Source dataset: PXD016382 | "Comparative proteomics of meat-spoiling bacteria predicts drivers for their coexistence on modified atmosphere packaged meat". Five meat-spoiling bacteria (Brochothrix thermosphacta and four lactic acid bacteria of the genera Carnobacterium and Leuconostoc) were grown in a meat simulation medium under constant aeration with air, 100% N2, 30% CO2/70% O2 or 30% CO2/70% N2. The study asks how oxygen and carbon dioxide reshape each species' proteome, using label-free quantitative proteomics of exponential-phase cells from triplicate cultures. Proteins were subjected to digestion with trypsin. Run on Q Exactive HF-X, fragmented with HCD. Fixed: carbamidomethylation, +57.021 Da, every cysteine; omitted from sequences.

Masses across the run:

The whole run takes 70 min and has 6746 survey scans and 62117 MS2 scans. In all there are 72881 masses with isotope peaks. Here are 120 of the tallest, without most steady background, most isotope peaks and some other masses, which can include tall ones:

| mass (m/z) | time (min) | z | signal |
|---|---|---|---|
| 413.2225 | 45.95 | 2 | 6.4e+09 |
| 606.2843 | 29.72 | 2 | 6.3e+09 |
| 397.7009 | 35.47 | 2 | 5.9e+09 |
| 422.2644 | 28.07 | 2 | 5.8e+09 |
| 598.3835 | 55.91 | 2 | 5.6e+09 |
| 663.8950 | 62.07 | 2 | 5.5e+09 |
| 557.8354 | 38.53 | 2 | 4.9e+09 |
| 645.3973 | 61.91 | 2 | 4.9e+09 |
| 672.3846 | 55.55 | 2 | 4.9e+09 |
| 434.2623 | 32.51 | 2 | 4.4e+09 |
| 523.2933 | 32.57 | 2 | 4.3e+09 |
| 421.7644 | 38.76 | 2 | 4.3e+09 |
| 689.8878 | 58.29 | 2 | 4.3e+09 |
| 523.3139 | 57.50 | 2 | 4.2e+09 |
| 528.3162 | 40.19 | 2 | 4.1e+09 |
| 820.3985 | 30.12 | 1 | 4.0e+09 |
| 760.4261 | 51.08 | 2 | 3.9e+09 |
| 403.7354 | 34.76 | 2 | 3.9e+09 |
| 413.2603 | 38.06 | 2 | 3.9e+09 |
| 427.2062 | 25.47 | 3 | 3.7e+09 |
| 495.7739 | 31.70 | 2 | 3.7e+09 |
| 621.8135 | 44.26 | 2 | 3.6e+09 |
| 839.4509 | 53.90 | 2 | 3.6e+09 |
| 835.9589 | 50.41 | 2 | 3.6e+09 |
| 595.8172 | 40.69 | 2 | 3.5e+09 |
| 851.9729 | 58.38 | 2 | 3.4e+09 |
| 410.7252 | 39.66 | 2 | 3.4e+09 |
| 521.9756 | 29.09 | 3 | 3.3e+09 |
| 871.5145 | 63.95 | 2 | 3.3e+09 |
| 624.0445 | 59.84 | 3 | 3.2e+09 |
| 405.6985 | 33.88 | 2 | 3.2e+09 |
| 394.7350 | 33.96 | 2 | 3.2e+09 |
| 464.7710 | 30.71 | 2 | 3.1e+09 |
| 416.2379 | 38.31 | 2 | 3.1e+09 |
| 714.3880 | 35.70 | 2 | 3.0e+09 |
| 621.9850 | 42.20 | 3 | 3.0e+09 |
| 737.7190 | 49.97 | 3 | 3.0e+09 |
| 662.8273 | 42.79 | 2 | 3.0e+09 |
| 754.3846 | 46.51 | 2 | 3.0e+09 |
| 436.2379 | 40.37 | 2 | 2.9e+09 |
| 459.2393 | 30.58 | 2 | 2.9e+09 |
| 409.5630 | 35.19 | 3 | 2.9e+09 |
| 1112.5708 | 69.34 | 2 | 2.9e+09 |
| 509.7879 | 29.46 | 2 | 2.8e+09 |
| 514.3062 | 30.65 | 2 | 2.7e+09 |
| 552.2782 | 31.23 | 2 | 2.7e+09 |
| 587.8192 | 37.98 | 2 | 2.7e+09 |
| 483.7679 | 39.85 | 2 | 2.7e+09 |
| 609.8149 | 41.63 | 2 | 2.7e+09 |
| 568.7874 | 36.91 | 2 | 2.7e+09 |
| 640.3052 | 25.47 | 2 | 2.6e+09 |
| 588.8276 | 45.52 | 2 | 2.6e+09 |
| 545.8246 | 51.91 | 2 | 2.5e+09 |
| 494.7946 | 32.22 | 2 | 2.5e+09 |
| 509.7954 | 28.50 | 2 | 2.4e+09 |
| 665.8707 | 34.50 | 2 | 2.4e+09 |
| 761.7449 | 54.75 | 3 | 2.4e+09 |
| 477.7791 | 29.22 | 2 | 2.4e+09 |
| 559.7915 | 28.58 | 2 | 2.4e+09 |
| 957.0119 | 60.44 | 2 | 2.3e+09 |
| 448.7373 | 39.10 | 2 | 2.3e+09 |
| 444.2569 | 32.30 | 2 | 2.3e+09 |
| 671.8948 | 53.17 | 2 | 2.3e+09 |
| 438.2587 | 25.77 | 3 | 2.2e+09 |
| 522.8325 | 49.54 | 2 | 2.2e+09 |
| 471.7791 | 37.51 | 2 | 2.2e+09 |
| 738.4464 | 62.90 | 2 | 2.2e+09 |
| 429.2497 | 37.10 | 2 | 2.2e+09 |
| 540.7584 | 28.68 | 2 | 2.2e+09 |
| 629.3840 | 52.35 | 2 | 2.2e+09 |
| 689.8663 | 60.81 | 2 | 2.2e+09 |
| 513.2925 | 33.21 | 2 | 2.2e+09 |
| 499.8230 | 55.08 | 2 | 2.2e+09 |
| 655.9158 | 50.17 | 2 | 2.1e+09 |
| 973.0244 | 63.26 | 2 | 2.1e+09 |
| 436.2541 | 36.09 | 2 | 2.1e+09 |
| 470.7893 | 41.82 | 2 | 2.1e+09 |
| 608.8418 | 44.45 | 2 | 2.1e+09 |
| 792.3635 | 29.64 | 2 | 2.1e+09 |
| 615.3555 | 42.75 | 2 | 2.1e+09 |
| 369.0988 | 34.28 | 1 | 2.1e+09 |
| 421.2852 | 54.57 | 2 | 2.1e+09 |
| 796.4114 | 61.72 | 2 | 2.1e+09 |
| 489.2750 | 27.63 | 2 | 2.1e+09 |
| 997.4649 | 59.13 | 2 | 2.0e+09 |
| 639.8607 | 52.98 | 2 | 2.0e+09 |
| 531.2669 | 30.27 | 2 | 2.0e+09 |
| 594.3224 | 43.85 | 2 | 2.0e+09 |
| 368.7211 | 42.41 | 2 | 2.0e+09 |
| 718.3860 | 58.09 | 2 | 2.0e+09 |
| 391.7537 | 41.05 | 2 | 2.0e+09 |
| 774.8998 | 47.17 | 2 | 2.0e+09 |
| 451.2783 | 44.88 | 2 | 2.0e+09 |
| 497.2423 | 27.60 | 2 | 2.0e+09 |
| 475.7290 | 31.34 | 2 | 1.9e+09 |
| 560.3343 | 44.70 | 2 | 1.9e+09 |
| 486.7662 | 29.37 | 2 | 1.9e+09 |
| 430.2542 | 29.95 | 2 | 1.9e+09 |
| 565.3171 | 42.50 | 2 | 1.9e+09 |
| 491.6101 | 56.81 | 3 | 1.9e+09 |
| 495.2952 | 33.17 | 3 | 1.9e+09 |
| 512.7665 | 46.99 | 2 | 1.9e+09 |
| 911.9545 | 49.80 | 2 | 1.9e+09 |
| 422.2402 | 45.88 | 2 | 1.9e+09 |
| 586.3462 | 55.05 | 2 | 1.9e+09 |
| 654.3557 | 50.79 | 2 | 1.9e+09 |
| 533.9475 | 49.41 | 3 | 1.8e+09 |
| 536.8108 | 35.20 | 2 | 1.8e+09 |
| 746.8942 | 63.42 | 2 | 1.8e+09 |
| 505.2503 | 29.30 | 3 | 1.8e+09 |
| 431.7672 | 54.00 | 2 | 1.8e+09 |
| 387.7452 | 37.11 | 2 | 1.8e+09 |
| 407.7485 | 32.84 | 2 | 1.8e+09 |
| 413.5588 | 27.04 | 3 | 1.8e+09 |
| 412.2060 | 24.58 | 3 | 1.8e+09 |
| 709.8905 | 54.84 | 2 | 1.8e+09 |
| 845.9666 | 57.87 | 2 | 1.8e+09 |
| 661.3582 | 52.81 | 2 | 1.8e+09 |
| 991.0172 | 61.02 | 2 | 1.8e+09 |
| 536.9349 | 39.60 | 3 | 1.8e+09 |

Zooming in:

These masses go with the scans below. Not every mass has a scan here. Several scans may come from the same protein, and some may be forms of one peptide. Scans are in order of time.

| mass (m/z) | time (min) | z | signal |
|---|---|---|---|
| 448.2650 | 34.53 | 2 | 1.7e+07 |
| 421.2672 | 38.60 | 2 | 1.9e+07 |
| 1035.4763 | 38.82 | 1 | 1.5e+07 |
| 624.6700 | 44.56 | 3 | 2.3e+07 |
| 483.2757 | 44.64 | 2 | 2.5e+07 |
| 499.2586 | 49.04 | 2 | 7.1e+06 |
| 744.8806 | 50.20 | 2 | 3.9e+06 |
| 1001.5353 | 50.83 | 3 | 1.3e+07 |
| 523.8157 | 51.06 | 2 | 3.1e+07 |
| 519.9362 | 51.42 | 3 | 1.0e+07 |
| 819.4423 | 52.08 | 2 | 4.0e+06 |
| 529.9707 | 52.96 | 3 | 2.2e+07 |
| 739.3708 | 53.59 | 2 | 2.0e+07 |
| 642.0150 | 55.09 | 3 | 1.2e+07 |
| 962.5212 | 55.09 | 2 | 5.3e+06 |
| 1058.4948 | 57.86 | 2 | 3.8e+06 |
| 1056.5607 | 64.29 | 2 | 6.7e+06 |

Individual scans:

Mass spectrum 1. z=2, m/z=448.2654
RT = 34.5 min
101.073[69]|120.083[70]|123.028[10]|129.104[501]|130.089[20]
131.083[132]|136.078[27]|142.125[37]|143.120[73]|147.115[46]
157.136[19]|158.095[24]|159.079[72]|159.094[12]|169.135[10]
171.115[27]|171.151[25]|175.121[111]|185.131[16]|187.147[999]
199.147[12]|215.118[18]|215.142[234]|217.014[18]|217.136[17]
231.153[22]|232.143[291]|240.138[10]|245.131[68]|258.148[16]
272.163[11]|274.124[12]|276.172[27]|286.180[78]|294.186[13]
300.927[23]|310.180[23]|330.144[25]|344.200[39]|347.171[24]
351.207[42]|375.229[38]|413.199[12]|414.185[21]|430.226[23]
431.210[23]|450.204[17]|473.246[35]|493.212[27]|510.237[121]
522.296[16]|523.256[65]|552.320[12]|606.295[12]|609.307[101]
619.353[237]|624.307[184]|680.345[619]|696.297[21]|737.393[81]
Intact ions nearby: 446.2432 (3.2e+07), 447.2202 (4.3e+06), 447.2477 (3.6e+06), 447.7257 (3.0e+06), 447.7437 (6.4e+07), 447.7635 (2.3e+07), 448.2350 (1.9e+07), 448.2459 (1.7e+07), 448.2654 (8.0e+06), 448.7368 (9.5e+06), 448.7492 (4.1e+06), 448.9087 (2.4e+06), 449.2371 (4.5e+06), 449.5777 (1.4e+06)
Proposed sequence: FKPFVEK with an M+1 precursor (more likely than not, 65%)
Ions assigned:
129.10: y1-H2O
619.35: b5
120.08: immonium F
147.12: y1
375.23: y3
276.17: b2
310.18: b5++
130.09: y1-NH3
258.15: y2-H2O
522.30: y4

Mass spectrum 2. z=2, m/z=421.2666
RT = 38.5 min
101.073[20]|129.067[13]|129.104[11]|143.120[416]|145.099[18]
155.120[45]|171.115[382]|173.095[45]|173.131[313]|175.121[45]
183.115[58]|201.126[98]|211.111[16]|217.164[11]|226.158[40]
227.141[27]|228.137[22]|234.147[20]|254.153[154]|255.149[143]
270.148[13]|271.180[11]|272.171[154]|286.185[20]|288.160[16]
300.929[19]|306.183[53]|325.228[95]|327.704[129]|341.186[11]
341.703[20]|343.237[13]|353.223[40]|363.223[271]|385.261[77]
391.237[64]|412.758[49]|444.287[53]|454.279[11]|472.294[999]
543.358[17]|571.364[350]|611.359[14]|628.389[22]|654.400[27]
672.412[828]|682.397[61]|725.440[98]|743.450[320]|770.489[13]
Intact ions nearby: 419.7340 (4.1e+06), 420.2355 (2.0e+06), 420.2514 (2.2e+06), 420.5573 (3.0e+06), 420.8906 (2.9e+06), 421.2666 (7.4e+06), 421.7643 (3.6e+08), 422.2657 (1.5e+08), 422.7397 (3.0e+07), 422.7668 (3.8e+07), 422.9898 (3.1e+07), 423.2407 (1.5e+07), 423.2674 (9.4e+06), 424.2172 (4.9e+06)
Proposed sequence: AGGLVPISK (highly likely, 90%)
Ions assigned:
444.29: y4
412.76: precursor-NH3++
234.15: y2
101.07: a2
543.36: y5
770.49: y8
129.07: b2
129.10: y1-H2O
Probable second peptide in the scan: VATVSLPR/2 at m/z 421.76, with b2 171.12, y1 175.12, y3 385.26, y4 472.29, y5 571.36, y6 672.41, y7 743.45

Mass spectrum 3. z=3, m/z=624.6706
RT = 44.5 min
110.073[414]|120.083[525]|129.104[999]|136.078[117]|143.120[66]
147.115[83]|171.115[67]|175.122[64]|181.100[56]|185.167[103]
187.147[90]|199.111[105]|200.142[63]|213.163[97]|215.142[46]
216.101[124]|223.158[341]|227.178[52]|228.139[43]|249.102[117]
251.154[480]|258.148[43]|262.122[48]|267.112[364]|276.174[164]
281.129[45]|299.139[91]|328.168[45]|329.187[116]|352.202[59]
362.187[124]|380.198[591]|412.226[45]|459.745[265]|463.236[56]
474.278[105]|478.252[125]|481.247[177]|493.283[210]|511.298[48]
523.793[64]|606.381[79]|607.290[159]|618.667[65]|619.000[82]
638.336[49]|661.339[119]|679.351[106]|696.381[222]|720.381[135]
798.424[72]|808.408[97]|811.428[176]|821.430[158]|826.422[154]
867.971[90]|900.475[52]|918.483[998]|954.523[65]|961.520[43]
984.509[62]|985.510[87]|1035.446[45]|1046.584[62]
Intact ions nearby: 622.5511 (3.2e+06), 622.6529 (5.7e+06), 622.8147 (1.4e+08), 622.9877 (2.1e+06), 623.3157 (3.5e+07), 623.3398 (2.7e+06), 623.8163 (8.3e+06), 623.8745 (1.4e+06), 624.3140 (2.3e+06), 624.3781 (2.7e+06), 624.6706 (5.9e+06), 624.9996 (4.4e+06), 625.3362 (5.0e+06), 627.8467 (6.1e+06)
Proposed sequence: HLTEPTFKPTIEAMTR (almost certain, 99%)
Ions assigned:
918.48: y8
120.08: immonium F
251.15: b2
110.07: immonium H
223.16: a2
459.75: y8++
696.38: y12++
481.25: b4
811.43: y14++
276.17: FK internal
607.29: y5
821.43: y7
826.42: b7
720.38: y6
478.25: y4
661.34: b6-H2O
679.35: b6
199.11: PT internal
474.28: PTFK internal
808.41: b7-H2O
867.97: y15++
187.15: LT-CO internal
619.00: precursor-NH3+++
798.42: a7
171.12: PT-CO internal
618.67: precursor-H2O+++
954.52: b8
175.12: y1
523.79: y9++
1046.58: y9
352.20: b3
181.10: PT-H2O internal
463.24: b4-H2O
900.48: y8-H2O
215.14: LT internal

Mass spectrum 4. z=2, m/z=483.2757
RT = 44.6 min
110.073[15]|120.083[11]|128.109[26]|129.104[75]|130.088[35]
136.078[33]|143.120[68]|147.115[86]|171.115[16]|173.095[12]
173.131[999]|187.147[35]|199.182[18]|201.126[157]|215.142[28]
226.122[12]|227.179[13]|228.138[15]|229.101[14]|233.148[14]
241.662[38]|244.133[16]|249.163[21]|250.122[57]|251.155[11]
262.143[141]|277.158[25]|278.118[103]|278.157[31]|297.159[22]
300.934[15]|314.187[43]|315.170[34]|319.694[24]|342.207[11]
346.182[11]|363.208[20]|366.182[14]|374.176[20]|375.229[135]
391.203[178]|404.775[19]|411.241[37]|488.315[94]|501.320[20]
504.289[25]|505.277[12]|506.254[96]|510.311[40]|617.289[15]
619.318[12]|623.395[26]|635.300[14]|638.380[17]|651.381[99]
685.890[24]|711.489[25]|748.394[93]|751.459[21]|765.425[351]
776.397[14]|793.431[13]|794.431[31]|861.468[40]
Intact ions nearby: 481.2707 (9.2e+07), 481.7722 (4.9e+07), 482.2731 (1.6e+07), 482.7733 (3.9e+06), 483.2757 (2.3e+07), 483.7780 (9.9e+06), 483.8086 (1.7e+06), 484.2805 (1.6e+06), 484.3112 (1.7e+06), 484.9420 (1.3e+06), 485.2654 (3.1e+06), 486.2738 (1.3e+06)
Proposed sequence: SLNYLIDK (almost certain, 99%)
Ions assigned:
173.13: a2
765.43: y6
391.20: LNY internal
201.13: b2
262.14: y2
375.23: y3
278.12: NY internal
651.38: y5
488.32: y4
748.39: y6-NH3
147.12: y1
129.10: y1-H2O
250.12: NY-CO internal
130.09: y1-NH3
315.17: b3
136.08: immonium Y
277.16: YL internal
504.29: LNYL internal
297.16: b3-H2O
249.16: YL-CO internal
199.18: LI-CO internal
244.13: y2-H2O
228.14: LN internal
227.18: LI internal
342.21: LID internal

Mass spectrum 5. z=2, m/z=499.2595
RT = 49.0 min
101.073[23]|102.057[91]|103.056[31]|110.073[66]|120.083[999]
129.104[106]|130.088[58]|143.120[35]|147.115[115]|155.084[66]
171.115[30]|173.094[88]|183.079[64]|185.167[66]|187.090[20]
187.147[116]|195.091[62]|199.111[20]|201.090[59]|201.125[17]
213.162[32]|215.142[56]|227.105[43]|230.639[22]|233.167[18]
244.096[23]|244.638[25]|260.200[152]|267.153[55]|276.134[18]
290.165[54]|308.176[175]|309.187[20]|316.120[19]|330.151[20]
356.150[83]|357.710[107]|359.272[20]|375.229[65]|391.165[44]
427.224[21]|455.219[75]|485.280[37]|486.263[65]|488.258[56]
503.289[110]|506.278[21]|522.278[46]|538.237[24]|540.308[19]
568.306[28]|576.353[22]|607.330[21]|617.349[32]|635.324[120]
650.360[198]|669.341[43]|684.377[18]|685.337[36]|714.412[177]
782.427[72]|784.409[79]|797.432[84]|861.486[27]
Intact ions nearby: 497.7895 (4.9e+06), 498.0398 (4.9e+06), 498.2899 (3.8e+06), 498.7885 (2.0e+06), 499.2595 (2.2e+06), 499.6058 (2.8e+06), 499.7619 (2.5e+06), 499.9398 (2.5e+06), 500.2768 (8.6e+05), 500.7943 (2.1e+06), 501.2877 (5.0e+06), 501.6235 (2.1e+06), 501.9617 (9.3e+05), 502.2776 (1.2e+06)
Proposed sequence: EAFFQDLK (almost certain, 99%)
Ions assigned:
120.08: immonium F
650.36: y5
260.20: y2
147.12: y1
503.29: y4
129.10: y1-H2O
102.06: a1
173.09: a2
797.43: y6
486.26: y4-NH3
375.23: y3
183.08: b2-H2O
201.09: b2
130.09: y1-NH3
391.17: FQD internal
485.28: y4-H2O
538.24: FFQD internal
101.07: immonium Q
244.10: QD internal
330.15: b3-H2O

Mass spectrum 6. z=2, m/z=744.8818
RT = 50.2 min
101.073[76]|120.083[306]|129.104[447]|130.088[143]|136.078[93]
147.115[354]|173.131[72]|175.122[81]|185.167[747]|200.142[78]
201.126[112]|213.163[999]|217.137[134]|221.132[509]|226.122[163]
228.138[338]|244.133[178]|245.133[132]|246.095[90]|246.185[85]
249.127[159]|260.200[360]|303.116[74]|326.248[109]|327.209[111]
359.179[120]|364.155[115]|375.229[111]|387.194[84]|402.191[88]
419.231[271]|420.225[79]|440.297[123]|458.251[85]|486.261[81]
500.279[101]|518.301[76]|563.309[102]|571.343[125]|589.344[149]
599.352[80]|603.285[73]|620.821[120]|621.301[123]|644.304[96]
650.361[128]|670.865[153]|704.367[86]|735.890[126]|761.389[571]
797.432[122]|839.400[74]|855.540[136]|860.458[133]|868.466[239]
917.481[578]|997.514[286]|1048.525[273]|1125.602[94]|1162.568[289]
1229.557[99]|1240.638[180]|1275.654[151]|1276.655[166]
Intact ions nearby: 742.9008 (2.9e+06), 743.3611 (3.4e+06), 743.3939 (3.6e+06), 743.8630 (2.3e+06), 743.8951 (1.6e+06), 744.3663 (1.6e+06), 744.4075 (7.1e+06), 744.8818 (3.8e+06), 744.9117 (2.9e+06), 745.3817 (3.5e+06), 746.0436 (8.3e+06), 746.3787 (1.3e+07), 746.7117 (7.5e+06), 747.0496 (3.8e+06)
Relative to scan 5, this peptide measures about 491.24 Da heavier. Shared peaks include that scan's y1, y2, y3, y5 and y6.
Proposed sequence: TFDKEAFFQDLK (almost certain, 99%)
Ions assigned:
221.13: a2
129.10: y1-H2O
260.20: y2
147.12: y1
120.08: immonium F
997.51: y8
868.47: y7
1240.64: y10
249.13: b2
130.09: y1-NH3
650.36: y5
621.30: b5
797.43: y6
620.82: y10++
364.16: b3
375.23: y3
563.31: y9++
1229.56: b10
1125.60: y9
486.26: y4-NH3
101.07: immonium Q
839.40: b7
603.29: b5-H2O
Probable second peptide in the scan: IVINMGVGDAVSNAK/2 at m/z 744.41, with b2 213.16, b3 326.25, y4 419.23, y5 518.30, y7 704.37, y8 761.39, y9 860.46, y10 917.48, y11 1048.53, y12 1162.57, y13 1275.65

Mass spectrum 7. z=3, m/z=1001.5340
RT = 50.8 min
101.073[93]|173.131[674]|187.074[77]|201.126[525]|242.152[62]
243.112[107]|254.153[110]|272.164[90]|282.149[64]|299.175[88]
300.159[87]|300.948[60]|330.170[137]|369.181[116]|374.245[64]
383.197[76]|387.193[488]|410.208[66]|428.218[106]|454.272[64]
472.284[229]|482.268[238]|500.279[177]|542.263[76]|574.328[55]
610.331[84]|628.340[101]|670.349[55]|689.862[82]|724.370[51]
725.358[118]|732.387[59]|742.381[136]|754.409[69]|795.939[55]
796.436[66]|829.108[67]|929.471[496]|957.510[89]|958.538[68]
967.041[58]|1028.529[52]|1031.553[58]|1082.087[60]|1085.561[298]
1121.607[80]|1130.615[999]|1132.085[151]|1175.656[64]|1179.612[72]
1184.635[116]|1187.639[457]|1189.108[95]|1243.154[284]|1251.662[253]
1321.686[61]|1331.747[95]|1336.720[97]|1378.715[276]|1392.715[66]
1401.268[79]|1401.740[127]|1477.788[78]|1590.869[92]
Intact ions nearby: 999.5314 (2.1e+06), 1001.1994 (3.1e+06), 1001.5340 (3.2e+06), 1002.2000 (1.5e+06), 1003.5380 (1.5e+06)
Proposed sequence: TVEGIQNPTEQTILVGHVGVPEEAEQVK with an M+1 precursor (almost certain, 99%)
Ions assigned:
1130.62: y21++
173.13: a2
201.13: b2
929.47: y8
387.19: b4
1187.64: y22++
1085.56: y10
1243.15: y23-NH3++
1378.72: y13
1251.66: y23++
482.27: b5-H2O
472.28: a5
500.28: b5
330.17: b3
742.38: b7
725.36: b7-NH3
369.18: b4-H2O
1184.64: y11
254.15: GVP internal
243.11: QN internal
428.22: EGIQ internal
628.34: b6
1336.72: y25++
101.07: immonium Q
1590.87: y15
299.18: GIQ internal
300.16: EGI internal
610.33: b6-H2O
689.86: y13++
1121.61: y21-H2O++
1477.79: y14
187.07: EG internal
383.20: GVPE internal
1392.72: y26-NH3++
796.44: y15++ isotope
282.15: EGI-H2O internal
374.25: y3
242.15: IQ internal
1321.69: y12
1082.09: y20++
1031.55: y19++
967.04: y18++
574.33: y5
670.35: PTEQTI internal
795.94: y15++
724.37: b7-H2O

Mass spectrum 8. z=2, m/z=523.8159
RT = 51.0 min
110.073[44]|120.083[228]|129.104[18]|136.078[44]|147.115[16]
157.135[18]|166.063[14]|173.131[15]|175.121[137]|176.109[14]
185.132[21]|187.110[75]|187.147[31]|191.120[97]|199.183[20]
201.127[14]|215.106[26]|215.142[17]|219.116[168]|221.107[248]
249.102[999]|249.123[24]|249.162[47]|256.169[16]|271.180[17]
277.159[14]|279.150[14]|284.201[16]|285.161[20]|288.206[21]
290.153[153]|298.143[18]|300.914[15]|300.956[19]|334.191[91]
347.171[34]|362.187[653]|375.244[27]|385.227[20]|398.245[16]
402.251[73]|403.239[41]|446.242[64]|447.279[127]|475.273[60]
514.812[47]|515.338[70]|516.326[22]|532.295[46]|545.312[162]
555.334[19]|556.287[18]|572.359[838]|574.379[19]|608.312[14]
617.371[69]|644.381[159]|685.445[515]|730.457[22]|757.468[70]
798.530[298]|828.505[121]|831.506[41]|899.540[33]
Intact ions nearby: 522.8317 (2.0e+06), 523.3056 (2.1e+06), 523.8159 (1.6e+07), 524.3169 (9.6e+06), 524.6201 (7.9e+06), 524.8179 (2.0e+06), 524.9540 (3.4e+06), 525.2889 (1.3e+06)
Proposed sequence: [Gln->pyro-Glu]-QHLIGLNIR (almost certain, 99%)
Ions assigned:
249.10: b2
572.36: y5
362.19: b3
685.45: y6
798.53: y7
221.11: a2
175.12: y1
447.28: a4
334.19: a3
402.25: y3
515.34: y4
475.27: b4
514.81: precursor-H2O++
532.30: b5
110.07: immonium H
288.21: y2
385.23: y3-NH3
285.16: GLN internal
555.33: y5-NH3
271.18: y2-NH3
284.20: LIG internal
398.25: IGLN internal
Probable second peptide in the scan: FAALVVVGDR/2 at m/z 523.81, with b2 219.12, b3 290.15, y3 347.17, b4 403.24, y4 446.24, y5 545.31, y6 644.38, b8 757.47, y8 828.51, y9 899.54

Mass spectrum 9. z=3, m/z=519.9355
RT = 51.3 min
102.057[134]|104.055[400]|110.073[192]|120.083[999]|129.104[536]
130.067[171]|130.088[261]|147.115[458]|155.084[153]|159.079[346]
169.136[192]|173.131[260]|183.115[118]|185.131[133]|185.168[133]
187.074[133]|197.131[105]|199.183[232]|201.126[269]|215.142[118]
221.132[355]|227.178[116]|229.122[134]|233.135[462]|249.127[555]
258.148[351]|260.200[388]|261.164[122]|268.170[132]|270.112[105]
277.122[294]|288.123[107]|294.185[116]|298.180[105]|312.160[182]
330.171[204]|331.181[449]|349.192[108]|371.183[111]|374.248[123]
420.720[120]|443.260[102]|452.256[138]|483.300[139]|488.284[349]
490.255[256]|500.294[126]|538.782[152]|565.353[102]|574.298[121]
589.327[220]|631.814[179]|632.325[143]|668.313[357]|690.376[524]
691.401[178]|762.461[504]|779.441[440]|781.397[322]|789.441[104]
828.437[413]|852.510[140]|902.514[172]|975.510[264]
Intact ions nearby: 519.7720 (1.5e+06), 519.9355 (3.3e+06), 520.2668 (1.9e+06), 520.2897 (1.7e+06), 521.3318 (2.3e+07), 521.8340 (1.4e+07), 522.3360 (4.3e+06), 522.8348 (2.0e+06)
Proposed sequence: MNLHSWVTVDDLK (almost certain, 99%)
Ions assigned:
129.10: y1-H2O
690.38: y6
147.12: y1
331.18: a3
104.06: immonium M
260.20: y2
130.09: y1-NH3
490.26: y4
589.33: y5
110.07: immonium H
789.44: y7

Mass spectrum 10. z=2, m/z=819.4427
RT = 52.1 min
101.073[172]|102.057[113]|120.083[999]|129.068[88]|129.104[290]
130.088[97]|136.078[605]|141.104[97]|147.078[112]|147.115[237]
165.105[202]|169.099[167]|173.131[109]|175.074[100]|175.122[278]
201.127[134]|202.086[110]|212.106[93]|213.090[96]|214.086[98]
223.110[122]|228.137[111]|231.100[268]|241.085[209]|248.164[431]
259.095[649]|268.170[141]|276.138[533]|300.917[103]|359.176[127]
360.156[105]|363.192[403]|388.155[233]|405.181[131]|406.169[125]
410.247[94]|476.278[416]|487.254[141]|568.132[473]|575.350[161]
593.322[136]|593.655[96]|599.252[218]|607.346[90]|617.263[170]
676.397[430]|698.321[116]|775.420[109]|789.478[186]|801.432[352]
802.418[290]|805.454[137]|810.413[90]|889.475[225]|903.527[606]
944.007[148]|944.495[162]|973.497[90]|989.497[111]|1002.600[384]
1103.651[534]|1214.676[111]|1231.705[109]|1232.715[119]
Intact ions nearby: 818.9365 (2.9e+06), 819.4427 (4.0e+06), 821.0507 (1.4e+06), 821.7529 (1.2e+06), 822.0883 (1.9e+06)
Proposed sequence: EEFQTVNITVIDTK with an M+1 precursor (almost certain, 99%)
Ions assigned:
120.08: immonium F
259.10: b2
903.53: y8
1103.65: y10
276.14: FQ internal
248.16: y2
676.40: y6
476.28: y4
363.19: y3
1002.60: y9
129.10: y1-H2O
231.10: a2
147.12: y1
388.16: b3-H2O
241.09: b2-H2O
789.48: y7
101.07: immonium Q
617.26: b5-H2O
575.35: y5
201.13: TV internal
405.18: EFQ internal
406.17: b3
1232.72: y11 isotope
102.06: a1
228.14: NI internal
1214.68: y11-NH3
1231.71: y11
173.13: TV-CO internal
130.09: y1-NH3
607.35: y11-H2O++

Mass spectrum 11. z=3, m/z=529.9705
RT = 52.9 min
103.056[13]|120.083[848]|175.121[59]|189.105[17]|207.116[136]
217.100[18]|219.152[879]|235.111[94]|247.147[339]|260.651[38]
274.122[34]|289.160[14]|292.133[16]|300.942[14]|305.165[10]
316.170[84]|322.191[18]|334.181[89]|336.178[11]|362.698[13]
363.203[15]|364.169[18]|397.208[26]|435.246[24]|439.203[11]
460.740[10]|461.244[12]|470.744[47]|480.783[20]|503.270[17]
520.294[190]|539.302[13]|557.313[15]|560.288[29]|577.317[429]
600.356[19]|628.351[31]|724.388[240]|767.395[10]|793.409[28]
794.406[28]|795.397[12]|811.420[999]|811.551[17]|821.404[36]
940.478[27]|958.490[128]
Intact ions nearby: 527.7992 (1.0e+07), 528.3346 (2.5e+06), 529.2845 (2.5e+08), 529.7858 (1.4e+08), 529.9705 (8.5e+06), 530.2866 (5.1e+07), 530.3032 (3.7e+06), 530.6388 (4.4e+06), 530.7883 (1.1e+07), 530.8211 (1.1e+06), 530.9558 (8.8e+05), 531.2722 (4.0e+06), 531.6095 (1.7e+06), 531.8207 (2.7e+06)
Proposed sequence: RLAESAPEVIDFIK (about even, 60%)
Ions assigned:
120.08: immonium F
628.35: b6
480.78: y8++
557.31: b5
363.20: b7++
539.30: b5-H2O

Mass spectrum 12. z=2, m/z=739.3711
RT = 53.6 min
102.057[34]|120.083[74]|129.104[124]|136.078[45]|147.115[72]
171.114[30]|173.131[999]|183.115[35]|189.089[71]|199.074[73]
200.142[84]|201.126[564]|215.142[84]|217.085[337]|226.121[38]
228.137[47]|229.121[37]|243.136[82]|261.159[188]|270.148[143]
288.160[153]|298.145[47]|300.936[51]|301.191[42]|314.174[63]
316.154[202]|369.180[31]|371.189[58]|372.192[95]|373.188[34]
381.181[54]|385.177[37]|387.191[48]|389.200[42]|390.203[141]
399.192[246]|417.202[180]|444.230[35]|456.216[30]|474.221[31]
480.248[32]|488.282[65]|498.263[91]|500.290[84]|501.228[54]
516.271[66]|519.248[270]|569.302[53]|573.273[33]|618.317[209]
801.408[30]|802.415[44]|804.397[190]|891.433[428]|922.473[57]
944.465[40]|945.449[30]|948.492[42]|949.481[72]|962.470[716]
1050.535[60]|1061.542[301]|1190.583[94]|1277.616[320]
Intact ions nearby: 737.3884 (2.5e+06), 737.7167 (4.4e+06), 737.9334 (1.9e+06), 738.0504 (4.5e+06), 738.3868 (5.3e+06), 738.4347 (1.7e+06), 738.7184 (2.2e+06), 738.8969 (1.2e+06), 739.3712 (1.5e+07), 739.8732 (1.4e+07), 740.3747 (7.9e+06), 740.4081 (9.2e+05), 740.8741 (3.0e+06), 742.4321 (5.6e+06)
Proposed sequence: SLSEVASWVEENK (almost certain, 99%)
Ions assigned:
173.13: a2
962.47: y8
201.13: b2
891.43: y7
217.09: SE internal
1277.62: y11
1061.54: y9
519.25: y4
399.19: b4-H2O
618.32: y5
316.15: SEV internal
804.40: y6
261.16: y2
417.20: b4
288.16: b3
270.15: b3-H2O
390.20: y3
129.10: y1-H2O
372.19: y3-H2O
1190.58: y10
498.26: b5-H2O
199.07: SE-H2O internal
147.12: y1
189.09: SE-CO internal
516.27: b5
569.30: b6-H2O
387.19: SEVA internal
298.15: SEV-H2O internal
944.47: y8-H2O
229.12: EV internal
444.23: VASW internal
183.12: b2-H2O
102.06: immonium E
945.45: y8-NH3
171.11: VA internal

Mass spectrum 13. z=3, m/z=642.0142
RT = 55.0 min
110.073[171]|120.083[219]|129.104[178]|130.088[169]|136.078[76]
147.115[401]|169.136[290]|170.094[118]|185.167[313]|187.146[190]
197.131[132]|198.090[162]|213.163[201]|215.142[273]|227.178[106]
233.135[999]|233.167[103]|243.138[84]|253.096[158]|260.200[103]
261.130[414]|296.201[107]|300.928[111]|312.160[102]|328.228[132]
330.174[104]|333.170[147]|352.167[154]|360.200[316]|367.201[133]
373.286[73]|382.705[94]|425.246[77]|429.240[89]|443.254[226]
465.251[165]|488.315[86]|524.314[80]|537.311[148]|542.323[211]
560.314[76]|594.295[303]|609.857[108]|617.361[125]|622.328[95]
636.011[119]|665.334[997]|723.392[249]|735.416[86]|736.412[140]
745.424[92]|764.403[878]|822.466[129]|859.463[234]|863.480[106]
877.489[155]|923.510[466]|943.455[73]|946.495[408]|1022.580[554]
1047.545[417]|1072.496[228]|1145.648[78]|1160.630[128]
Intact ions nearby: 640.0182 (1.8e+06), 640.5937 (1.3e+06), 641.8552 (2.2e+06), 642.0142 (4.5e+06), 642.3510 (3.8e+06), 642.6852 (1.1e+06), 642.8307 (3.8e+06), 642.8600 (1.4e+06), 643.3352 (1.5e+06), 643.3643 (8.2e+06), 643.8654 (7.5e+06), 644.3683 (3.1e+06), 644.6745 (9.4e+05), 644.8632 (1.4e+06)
Proposed sequence: HDVIEAVLTSNQEDLIK (almost certain, 99%)
Ions assigned:
665.33: b6
764.40: b7
1047.55: y9
946.50: y8
147.12: y1
185.17: VI-CO internal
594.30: b5
215.14: LT internal
859.46: y7
213.16: VI internal
187.15: y3++
129.10: y1-H2O
110.07: immonium H
130.09: y1-NH3
465.25: b4
253.10: b2
877.49: b8
352.17: b3
333.17: b6++
736.41: a7
197.13: LT-H2O internal
1160.63: y10
617.36: y5
636.01: precursor-H2O+++
227.18: LI internal
260.20: y2
382.71: b7++
745.42: y6
488.32: y4
243.14: IE internal
373.29: y3
Probable second peptide in the scan: M[Oxidation]IVTVWGLGYK/2 at m/z 641.85, with b2 261.13, b3 360.20, y3 367.20, y5 537.31, b5 560.31, y6 723.39, y7 822.47, y8 923.51, y9 1022.58

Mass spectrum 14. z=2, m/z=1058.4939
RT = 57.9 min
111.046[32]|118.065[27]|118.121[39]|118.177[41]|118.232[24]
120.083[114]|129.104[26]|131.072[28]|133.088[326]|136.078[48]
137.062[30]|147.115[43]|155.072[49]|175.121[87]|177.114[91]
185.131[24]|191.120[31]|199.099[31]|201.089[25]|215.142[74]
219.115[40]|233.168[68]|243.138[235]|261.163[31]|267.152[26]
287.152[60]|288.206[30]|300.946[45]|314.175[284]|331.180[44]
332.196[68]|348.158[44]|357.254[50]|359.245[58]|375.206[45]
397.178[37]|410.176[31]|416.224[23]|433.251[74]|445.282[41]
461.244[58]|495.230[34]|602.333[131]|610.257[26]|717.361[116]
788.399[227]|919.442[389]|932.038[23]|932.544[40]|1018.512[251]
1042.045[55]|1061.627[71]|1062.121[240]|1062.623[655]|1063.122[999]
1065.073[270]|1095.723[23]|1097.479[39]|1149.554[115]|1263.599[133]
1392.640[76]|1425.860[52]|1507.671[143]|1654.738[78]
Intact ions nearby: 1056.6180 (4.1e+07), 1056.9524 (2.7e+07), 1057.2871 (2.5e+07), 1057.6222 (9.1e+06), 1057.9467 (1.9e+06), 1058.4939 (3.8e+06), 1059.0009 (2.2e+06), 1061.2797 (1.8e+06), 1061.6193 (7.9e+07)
Proposed sequence: IEAFFDENMVMADNEAIR with an M+1 precursor (almost certain, 99%)
Ions assigned:
919.44: y8
314.18: b3
1018.51: y9
243.14: b2
788.40: y7
1507.67: y13
1263.60: y11
602.33: y5
717.36: y6
1149.55: y10
120.08: immonium F
175.12: y1
1654.74: y14
1392.64: y12
433.25: a4
215.14: a2
359.25: y3
461.24: b4
348.16: EAF internal
1097.48: b9
495.23: EAFF internal
410.18: FFD internal
288.21: y2

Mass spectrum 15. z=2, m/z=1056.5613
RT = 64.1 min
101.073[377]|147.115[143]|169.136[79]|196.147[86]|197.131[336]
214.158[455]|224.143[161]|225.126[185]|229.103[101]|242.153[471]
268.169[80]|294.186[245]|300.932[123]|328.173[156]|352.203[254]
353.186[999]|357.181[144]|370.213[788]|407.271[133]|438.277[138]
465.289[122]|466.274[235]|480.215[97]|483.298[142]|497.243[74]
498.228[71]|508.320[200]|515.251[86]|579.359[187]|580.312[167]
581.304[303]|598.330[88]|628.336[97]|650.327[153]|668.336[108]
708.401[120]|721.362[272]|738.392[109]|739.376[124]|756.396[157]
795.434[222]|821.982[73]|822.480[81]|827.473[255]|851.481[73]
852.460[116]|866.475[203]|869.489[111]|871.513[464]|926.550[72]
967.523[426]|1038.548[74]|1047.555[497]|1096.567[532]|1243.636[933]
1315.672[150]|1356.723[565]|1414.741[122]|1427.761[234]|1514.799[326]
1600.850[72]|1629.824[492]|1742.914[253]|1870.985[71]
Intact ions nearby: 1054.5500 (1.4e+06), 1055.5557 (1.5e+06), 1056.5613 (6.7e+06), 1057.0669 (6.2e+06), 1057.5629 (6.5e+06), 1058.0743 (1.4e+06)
Proposed sequence: QLQIDSALFETASEATLFK (almost certain, 99%)
Ions assigned:
353.19: b3-NH3
1243.64: y11
370.21: b3
1356.72: y12
1096.57: y10
1047.56: precursor-H2O++
1629.82: y15
242.15: b2
214.16: a2
967.52: y9
101.07: a1
1514.80: y14
581.30: b5-NH3
352.20: b3-H2O
1742.91: y16
294.19: y2
466.27: b4-NH3
1427.76: y13
795.43: y7
866.48: y8
508.32: y4
579.36: y5
225.13: b2-NH3
580.31: b5-H2O
224.14: b2-H2O
756.40: b7
357.18: QID internal
147.12: y1
483.30: b4
407.27: y3
739.38: b7-NH3
465.29: b4-H2O
708.40: y6
852.46: b8-NH3
869.49: b8
738.39: b7-H2O
668.34: b6-NH3
598.33: b5
851.48: b8-H2O
1870.99: y17

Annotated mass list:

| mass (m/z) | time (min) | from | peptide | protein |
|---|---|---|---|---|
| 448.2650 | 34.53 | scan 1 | FKPFVEK with an M+1 precursor (uncertain) | Fatty acid-binding protein DegV (A0A7Z8G3Z0), if the peptide is right |
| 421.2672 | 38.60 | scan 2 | AGGLVPISK | Fatty acid-binding protein DegV (A0A7Z8G3Z0) |
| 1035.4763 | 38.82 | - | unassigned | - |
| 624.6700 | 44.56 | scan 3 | HLTEPTFKPTIEAMTR | glyS |
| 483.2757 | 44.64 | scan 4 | SLNYLIDK | Fatty acid-binding protein DegV (A0A7Z8G3Z0) |
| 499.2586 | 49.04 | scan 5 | EAFFQDLK | Fatty acid-binding protein DegV (A0A7Z8G3Z0) |
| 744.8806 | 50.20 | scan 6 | TFDKEAFFQDLK | Fatty acid-binding protein DegV (A0A7Z8G3Z0) |
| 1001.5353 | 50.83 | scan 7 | TVEGIQNPTEQTILVGHVGVPEEAEQVK with an M+1 precursor | Fatty acid-binding protein DegV (A0A7Z8G3Z0) |
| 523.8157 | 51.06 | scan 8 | [Gln->pyro-Glu]-QHLIGLNIR | glyS |
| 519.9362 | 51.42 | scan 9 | MNLHSWVTVDDLK | Fatty acid-binding protein DegV (A0A7Z8G3Z0) |
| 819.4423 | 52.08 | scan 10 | EEFQTVNITVIDTK with an M+1 precursor | Fatty acid-binding protein DegV (A0A7Z8G3Z0) |
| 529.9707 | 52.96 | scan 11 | RLAESAPEVIDFIK (uncertain) | glyS, if the peptide is right |
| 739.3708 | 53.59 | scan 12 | SLSEVASWVEENK | Fatty acid-binding protein DegV (A0A7Z8G3Z0) |
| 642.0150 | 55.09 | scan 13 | HDVIEAVLTSNQEDLIK | glyS |
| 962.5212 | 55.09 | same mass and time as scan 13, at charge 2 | HDVIEAVLTSNQEDLIK | glyS |
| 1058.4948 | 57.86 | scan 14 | IEAFFDENMVMADNEAIR with an M+1 precursor | glyS |
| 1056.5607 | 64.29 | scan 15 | QLQIDSALFETASEATLFK | glyS |

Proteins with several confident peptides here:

- Scans 2, 4, 5, 6, 7, 9, 10 and 12: 8 peptides of Fatty acid-binding protein DegV (CKN69_10910, A0A7Z8G3Z0). These scans cover residues 44-55, 109-122, 144-169, 199-207 and 214-249 of its 290 residues. Scan 1 may belong here too.
- Scans 3, 8, 13, 14 and 15: 5 peptides of Glycine--tRNA ligase beta subunit (glyS, A0A7Z8G3R4). These scans cover residues 538-563, 574-589, 605-623 and 651-668 of its 694 residues. Scan 11 may belong here too.